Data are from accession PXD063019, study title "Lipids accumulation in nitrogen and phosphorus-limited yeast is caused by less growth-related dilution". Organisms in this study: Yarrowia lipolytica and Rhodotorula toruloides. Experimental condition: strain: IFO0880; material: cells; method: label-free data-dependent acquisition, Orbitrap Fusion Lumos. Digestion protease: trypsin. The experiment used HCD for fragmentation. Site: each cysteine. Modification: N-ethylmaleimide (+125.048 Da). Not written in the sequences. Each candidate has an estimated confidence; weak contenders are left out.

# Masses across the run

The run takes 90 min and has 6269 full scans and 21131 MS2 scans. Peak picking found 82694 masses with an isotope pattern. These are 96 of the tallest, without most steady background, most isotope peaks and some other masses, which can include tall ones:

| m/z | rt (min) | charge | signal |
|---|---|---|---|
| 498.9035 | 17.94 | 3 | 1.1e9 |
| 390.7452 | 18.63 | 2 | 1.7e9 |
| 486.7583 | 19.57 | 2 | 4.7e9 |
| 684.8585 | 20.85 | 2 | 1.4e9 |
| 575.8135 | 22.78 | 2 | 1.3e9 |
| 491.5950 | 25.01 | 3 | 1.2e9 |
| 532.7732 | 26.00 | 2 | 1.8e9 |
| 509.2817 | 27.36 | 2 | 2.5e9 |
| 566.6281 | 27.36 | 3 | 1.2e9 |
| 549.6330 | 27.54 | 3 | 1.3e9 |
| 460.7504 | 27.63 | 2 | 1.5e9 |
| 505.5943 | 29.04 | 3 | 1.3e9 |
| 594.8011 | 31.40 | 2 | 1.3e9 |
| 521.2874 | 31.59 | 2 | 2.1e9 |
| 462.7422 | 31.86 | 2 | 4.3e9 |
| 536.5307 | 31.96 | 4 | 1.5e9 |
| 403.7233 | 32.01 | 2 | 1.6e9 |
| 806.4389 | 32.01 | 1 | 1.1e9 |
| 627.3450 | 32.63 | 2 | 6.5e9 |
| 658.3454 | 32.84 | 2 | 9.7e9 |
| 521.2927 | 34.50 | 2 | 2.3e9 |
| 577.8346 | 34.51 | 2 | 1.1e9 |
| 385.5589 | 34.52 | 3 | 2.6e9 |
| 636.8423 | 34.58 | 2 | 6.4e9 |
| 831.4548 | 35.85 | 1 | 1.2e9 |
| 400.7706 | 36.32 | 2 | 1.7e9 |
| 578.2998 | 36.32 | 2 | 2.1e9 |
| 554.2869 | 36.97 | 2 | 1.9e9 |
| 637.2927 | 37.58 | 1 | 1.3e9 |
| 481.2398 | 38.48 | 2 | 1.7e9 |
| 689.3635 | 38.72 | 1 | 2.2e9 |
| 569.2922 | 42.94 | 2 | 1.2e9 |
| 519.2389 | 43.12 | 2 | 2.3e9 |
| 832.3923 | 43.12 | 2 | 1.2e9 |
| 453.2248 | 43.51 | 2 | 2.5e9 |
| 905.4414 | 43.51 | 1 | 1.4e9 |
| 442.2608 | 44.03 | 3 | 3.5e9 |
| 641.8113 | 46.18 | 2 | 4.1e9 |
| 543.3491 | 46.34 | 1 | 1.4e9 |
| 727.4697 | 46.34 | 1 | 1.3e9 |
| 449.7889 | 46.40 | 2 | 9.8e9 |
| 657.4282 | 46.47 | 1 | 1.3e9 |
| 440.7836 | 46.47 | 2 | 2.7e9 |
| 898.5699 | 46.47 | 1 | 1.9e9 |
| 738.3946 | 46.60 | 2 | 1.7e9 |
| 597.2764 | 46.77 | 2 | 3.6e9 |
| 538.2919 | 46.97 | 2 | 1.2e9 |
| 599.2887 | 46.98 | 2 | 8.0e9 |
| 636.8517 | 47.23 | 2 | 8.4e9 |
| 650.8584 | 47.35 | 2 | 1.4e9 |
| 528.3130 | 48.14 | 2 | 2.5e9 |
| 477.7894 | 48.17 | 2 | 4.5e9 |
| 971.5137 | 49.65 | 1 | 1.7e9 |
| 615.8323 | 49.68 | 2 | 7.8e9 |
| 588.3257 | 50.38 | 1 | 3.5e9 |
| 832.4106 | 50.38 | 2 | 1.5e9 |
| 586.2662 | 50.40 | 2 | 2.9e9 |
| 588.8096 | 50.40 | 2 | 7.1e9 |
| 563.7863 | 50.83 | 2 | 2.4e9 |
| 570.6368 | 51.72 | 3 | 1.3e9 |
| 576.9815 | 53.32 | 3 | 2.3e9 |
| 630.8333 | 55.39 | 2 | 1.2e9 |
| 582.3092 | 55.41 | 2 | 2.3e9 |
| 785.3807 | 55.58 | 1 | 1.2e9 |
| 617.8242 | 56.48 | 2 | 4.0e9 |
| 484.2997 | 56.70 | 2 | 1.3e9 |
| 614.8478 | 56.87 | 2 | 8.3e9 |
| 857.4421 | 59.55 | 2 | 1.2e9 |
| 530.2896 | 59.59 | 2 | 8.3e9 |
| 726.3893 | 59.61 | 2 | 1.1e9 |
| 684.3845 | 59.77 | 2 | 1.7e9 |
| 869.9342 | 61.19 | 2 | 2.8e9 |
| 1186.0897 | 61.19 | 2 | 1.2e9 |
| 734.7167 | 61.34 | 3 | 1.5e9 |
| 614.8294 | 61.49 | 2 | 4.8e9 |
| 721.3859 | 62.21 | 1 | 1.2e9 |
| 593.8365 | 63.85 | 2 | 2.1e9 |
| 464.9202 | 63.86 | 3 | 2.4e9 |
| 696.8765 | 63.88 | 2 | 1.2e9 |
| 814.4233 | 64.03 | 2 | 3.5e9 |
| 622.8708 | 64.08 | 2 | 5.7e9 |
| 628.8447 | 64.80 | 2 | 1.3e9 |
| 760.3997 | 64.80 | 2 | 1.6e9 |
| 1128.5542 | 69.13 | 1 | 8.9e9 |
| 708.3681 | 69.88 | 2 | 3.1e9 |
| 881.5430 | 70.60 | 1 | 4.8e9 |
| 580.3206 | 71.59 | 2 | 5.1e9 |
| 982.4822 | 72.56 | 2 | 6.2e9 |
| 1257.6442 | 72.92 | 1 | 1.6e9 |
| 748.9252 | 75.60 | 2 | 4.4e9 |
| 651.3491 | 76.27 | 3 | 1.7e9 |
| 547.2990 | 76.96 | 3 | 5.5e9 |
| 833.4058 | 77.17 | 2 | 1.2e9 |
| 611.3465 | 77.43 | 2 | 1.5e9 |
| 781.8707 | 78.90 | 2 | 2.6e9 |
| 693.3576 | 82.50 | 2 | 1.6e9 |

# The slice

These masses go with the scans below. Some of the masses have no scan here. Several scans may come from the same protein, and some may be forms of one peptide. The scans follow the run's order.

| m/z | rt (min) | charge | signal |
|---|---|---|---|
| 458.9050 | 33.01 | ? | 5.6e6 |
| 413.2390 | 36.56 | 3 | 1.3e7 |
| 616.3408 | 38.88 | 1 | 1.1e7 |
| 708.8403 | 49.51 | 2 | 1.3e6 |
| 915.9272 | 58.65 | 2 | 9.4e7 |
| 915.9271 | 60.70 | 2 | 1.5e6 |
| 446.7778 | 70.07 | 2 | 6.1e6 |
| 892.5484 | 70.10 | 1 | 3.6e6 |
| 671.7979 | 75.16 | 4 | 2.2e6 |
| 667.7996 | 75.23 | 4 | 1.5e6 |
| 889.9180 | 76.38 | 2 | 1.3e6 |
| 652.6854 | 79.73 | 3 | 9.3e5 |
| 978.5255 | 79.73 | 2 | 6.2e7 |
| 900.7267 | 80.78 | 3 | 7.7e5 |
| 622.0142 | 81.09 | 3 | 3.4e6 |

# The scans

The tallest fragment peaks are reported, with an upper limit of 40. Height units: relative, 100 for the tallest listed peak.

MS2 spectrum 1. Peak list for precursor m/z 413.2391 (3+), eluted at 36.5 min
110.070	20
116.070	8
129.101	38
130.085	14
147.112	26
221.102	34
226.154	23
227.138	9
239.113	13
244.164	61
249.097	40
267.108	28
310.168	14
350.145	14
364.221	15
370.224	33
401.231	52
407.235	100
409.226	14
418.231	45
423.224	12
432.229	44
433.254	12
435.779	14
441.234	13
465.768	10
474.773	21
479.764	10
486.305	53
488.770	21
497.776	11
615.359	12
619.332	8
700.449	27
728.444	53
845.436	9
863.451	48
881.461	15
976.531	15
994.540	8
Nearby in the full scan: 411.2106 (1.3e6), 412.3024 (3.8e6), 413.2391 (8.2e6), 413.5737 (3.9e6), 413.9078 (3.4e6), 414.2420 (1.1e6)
Shortlist:
1) EHTIRPFIPK - 99%
Assigned peaks:
immonium H 110.070
y1-H2O 129.101
y1-NH3 130.085
y1 147.112
y2-H2O 226.154
y2-NH3 227.138
a2 239.113
y2 244.164
b2-H2O 249.097
b2 267.108
b5-H2O++ 310.168
b3-H2O 350.145
y9+++ 370.224
RPF internal 401.231
precursor-H2O+++ 407.235
b7-H2O++ 432.229
y7++ 435.779
b7++ 441.234
y8++ 486.305
b8-H2O++ 488.770
b8++ 497.776
b5-H2O 619.332
b7-H2O 863.451
b7 881.461
b8-H2O 976.531
b8 994.540

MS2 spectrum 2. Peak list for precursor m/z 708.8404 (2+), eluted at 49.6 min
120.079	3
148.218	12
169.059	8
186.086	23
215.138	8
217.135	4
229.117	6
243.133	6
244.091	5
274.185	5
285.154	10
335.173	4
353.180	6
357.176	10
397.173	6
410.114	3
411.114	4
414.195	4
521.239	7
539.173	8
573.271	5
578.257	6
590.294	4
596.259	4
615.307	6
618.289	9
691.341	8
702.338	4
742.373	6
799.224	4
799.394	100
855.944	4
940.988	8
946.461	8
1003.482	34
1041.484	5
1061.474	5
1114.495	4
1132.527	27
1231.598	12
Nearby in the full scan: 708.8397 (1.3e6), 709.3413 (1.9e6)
Shortlist:
1) GQVEGFPSPDEVR - 99%
Assigned peaks:
immonium F 120.079
b2-NH3 169.059
b2 186.086
VE internal 229.117
y2 274.185
b3 285.154
QVE internal 357.176
b4-NH3 397.173
b4 414.195
a6 590.294
y5 615.307
b6 618.289
y6 702.338
y7 799.394
y8 946.461
y9 1003.482
y10-H2O 1114.495
y10 1132.527
y11 1231.598

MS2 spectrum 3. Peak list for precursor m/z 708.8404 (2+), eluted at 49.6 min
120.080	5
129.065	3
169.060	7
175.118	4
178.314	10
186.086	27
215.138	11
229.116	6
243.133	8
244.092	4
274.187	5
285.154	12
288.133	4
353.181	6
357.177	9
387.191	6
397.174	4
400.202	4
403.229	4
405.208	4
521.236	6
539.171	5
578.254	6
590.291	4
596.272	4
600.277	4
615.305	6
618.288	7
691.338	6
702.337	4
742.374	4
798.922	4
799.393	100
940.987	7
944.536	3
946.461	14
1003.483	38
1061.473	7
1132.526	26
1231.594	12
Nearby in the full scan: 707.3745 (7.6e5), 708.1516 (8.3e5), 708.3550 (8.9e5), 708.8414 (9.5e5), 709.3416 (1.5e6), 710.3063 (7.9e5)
Same precursor as scan 2 and at about the same time. The peaks in common include scan 2's y2, y5, y6, y7, y8, y9, y10 and y11.
Shortlist:
1) GQVEGFPSPDEVR - 99%
Assigned peaks:
immonium F 120.080
b2-NH3 169.060
y1 175.118
b2 186.086
VE internal 229.116
y2 274.187
b3 285.154
QVE internal 357.177
b4-NH3 397.174
y7++ 400.202
y3 403.229
a6 590.291
b6-H2O 600.277
y5 615.305
b6 618.288
y6 702.337
y7 799.393
y8 946.461
y9 1003.483
y10 1132.526
y11 1231.594

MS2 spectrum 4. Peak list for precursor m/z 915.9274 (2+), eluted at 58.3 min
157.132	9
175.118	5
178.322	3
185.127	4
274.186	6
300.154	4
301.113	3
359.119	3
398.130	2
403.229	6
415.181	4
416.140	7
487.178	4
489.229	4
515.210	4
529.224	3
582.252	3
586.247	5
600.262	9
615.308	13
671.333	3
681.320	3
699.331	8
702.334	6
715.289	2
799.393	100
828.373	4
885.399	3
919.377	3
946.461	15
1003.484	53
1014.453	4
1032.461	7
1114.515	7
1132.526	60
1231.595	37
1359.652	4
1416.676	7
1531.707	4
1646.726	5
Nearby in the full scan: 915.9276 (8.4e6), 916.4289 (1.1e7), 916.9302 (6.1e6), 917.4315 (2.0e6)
Against scan 2, the neutral mass is about 414.17 Da heavier. Recurring here: scan 2's y2, y5, y6, y7, y8, y9, y10 and y11. Moved by the same mass: that scan's b2 to 600.262 (b6 here), b3 to 699.331 (b7 here), b4 to 828.373 (b8 here), b6 to 1032.461 (b10 here).
Shortlist:
1) AIDN[+0.9840]GQVEGFPSPDEVR - 99%
Assigned peaks:
a2 157.132
y1 175.118
b2 185.127
y2 274.186
b3 300.154
N[+0.9840]GQ internal 301.113
y3 403.229
b4 415.181
DN[+0.9840]GQ internal 416.140
b6-H2O 582.252
b6 600.262
y5 615.308
a7 671.333
b7-H2O 681.320
b7 699.331
y6 702.334
y7 799.393
b8 828.373
b9 885.399
y8 946.461
y9 1003.484
b10-H2O 1014.453
b10 1032.461
y10-H2O 1114.515
y10 1132.526
y11 1231.595
y12 1359.652
y13 1416.676
y14 1531.707
y15 1646.726

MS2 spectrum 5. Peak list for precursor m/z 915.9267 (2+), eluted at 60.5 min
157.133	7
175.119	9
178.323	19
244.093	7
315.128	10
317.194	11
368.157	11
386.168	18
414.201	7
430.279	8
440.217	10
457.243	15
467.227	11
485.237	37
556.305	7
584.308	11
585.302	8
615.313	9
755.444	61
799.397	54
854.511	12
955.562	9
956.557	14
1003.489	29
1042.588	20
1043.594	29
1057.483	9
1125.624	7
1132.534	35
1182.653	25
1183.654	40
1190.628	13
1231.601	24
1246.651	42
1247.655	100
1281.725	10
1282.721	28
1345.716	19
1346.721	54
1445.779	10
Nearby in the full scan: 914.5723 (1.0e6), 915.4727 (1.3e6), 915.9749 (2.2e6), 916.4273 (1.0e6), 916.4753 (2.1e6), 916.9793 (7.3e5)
Shortlist:
1) AIDNGQ[+0.9840]VEGFPSPDEVR - 45%
2) AIDN[+0.9840]GQVEGFPSPDEVR - 40%
Assigned peaks (first sequence):
a2 157.133
y1 175.119
b4 414.201
y5 615.313
y7 799.397
y9 1003.489
y10 1132.534
y11 1231.601

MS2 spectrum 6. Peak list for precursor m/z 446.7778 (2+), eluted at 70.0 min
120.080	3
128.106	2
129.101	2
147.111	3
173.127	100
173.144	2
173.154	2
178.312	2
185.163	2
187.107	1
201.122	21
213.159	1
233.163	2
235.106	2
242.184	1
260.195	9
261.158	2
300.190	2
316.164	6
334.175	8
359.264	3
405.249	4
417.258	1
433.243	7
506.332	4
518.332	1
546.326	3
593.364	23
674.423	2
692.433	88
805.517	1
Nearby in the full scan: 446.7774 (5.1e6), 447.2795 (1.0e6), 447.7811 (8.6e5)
Shortlist:
1) SIVSFVLK - 99%
Assigned peaks:
immonium F 120.080
y1-H2O 129.101
y1 147.111
a2 173.127
IV-CO internal 185.163
VS internal 187.107
b2 201.122
IV internal 213.159
SF internal 235.106
y2-H2O 242.184
y2 260.195
b3 300.190
VSF-H2O internal 316.164
VSF internal 334.175
y3 359.264
VSFV internal 433.243
y4 506.332
y5 593.364
y6-H2O 674.423
y6 692.433
y7 805.517

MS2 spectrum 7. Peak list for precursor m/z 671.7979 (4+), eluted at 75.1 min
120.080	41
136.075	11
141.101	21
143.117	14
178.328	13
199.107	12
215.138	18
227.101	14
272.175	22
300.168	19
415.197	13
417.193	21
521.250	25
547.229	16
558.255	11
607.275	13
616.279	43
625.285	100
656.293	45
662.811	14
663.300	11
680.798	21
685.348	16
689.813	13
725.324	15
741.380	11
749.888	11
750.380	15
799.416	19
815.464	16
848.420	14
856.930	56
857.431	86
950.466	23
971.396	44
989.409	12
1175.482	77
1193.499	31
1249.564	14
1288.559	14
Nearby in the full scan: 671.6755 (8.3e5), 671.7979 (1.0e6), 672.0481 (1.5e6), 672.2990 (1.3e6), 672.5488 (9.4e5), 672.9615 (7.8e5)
Shortlist:
1) EIESHFMDFGLEPEFTTHNTM[+15.9949]R - 60%
Assigned peaks:
immonium F 120.080
EP-CO internal 199.107
a2 215.138
EP internal 227.101
y10+++ 417.193
y10-H2O++ 616.279
y10++ 625.285
y5-H2O 656.293
y11-H2O++ 680.798
y11++ 689.813
b6-H2O 725.324
b8-H2O 971.396
b8 989.409
b10-H2O 1175.482
b10 1193.499
y10 1249.564
b11-H2O 1288.559

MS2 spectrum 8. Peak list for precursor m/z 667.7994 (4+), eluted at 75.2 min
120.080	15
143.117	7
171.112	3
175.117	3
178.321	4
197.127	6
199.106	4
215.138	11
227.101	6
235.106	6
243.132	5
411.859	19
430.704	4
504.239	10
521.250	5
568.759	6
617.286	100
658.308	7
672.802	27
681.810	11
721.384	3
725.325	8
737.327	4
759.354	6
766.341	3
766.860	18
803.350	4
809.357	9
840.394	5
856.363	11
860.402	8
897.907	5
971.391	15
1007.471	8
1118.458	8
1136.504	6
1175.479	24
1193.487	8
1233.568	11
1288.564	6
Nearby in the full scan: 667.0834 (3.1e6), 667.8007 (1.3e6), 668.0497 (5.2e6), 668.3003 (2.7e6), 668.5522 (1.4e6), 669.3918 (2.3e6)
Shortlist:
1) EIESHFMDFGLEPEFTTHNTMR - 99%
Assigned peaks:
immonium F 120.080
GL-CO internal 143.117
GL internal 171.112
y1 175.117
EP-CO internal 199.106
a2 215.138
EP internal 227.101
b2 243.132
y10+++ 411.859
y7++ 430.704
y8++ 504.239
y4 521.250
y9++ 568.759
y10++ 617.286
y5 658.308
y11-H2O++ 672.802
y11++ 681.810
b6-H2O 725.325
y18+++ 737.327
y6 759.354
y19+++ 766.341
y13++ 766.860
y20+++ 809.357
y14++ 840.394
b7-H2O 856.363
y7 860.402
y15++ 897.907
b8-H2O 971.391
y8 1007.471
b9-H2O 1118.458
y9 1136.504
b10-H2O 1175.479
b10 1193.487
y10 1233.568
b11-H2O 1288.564

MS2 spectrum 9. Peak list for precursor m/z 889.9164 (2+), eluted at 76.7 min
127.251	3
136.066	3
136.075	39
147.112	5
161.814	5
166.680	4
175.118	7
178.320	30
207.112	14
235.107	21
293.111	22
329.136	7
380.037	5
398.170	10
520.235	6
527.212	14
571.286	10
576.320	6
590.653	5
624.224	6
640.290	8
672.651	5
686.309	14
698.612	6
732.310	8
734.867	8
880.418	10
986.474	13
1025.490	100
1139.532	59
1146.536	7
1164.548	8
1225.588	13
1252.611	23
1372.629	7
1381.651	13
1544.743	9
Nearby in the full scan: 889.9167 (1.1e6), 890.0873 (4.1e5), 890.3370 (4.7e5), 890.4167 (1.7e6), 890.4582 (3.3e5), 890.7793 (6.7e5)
Shortlist:
1) AYYELNPLEDYNFK - 99%
Assigned peaks:
immonium Y 136.075
y1 147.112
a2 207.112
b2 235.107
YE internal 293.111
b3 398.170
YELN internal 520.235
b4 527.212
y4 571.286
b5 640.290
y5 686.309
y8 1025.490
y9 1139.532
y10 1252.611
y11 1381.651
y12 1544.743

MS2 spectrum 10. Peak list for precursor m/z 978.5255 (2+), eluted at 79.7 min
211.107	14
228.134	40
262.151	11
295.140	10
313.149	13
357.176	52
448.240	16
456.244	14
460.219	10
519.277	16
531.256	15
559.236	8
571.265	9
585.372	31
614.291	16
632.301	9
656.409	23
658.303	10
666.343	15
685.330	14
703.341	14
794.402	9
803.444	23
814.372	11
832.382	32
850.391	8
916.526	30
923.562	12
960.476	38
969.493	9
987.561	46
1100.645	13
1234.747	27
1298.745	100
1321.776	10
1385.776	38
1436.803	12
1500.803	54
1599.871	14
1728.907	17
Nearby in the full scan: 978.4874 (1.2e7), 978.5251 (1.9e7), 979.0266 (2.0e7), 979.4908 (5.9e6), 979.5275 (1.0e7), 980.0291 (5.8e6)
Shortlist:
1) VQEVDSPTLALM[+15.9949]APLLSR - 99%
Assigned peaks:
b2-NH3 211.107
b2 228.134
y2 262.151
b3 357.176
b4 456.244
b5 571.265
y5 585.372
y6 656.409
b6 658.303
y7 803.444
y8 916.526
y9-CH4SO 923.562
b9 969.493
y9 987.561
y10 1100.645
y12-CH4SO 1234.747
y12 1298.745
y13-CH4SO 1321.776
y13 1385.776
y14-CH4SO 1436.803
y14 1500.803
y15 1599.871
y16 1728.907

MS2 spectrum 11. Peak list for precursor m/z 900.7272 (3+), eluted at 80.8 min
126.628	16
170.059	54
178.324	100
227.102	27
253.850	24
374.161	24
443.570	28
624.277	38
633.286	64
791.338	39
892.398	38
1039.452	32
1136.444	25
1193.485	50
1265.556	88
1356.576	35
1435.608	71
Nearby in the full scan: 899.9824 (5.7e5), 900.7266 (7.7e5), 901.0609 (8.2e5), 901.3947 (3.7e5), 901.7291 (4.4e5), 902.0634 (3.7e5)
Shortlist:
1) EIESHFMDFGLEPEFTTH[+15.9949]NTM[+15.9949]R - 35%
Assigned peaks:
EP internal 227.102
y10-H2O++ 624.277
y10++ 633.286
y6 791.338
y7 892.398
y8 1039.452
b9 1136.444
b10 1193.485
y10 1265.556
b12 1435.608

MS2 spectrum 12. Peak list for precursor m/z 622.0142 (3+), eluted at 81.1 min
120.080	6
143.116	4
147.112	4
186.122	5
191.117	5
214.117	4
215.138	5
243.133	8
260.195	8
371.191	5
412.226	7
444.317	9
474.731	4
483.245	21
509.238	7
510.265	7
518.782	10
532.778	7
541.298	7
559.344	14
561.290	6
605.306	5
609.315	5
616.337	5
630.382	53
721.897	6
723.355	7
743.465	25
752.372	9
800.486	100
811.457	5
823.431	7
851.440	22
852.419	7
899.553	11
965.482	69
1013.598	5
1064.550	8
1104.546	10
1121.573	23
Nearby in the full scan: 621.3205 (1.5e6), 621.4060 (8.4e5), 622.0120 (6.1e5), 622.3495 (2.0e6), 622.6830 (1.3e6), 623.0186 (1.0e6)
Shortlist:
1) LEGPHAFVNVGLADAILK - 99%
Assigned peaks:
immonium F 120.080
y1 147.112
VN-CO internal 186.122
VN internal 214.117
a2 215.138
b2 243.133
y2 260.195
LADA internal 371.191
y4 444.317
b9-NH3++ 474.731
b9++ 483.245
b10++ 532.778
y5 559.344
b11++ 561.290
b6 605.306
b12-NH3++ 609.315
precursor-NH3+++ 616.337
y6 630.382
y7 743.465
b7 752.372
y8 800.486
y16++ 811.457
b8 851.440
y9 899.553
b9 965.482
y10 1013.598
b10 1064.550
b11-NH3 1104.546
b11 1121.573

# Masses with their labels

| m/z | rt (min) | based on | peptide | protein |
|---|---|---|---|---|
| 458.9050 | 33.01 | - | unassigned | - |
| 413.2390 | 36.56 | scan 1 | EHTIRPFIPK | Elongation factor 3 (A0A0K3CMT4) |
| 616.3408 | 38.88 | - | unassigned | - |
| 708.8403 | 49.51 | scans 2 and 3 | GQVEGFPSPDEVR | Elongation factor 3 (A0A0K3CMT4) |
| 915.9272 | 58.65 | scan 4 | AIDN[+0.9840]GQVEGFPSPDEVR | Elongation factor 3 (A0A0K3CMT4) |
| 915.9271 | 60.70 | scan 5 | AIDNGQ[+0.9840]VEGFPSPDEVR (site uncertain) | Elongation factor 3 (A0A0K3CMT4) |
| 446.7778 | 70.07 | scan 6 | SIVSFVLK | Elongation factor 3 (A0A0K3CMT4) |
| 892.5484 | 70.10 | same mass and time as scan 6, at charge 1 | SIVSFVLK | Elongation factor 3 (A0A0K3CMT4) |
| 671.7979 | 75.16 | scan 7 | EIESHFMDFGLEPEFTTHNTM[+15.9949]R (uncertain) | Elongation factor 3 (A0A0K3CMT4), if the peptide is right |
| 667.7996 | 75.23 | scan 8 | EIESHFMDFGLEPEFTTHNTMR | Elongation factor 3 (A0A0K3CMT4) |
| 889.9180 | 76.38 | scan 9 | AYYELNPLEDYNFK | Elongation factor 3 (A0A0K3CMT4) |
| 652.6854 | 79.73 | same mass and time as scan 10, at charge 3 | VQEVDSPTLALM[+15.9949]APLLSR | Elongation factor 3 (A0A0K3CMT4) |
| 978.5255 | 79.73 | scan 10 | VQEVDSPTLALM[+15.9949]APLLSR | Elongation factor 3 (A0A0K3CMT4) |
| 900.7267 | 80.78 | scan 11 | EIESHFMDFGLEPEFTTH[+15.9949]NTM[+15.9949]R (only a guess) | Elongation factor 3 (A0A0K3CMT4), if the peptide is right |
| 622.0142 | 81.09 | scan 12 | LEGPHAFVNVGLADAILK | Elongation factor 3 (A0A0K3CMT4) |

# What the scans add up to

- Scans 1, 2, 3, 4, 5, 6, 8, 9, 10 and 12: 8 peptides of Elongation factor 3 (FGENESH: predicted gene_12.28, A0A0K3CMT4). These scans cover residues 62-79, 264-281, 308-317, 510-526, 542-549, 675-688 and 904-925 of its 1073 residues. Scans 7 and 11 may belong here too.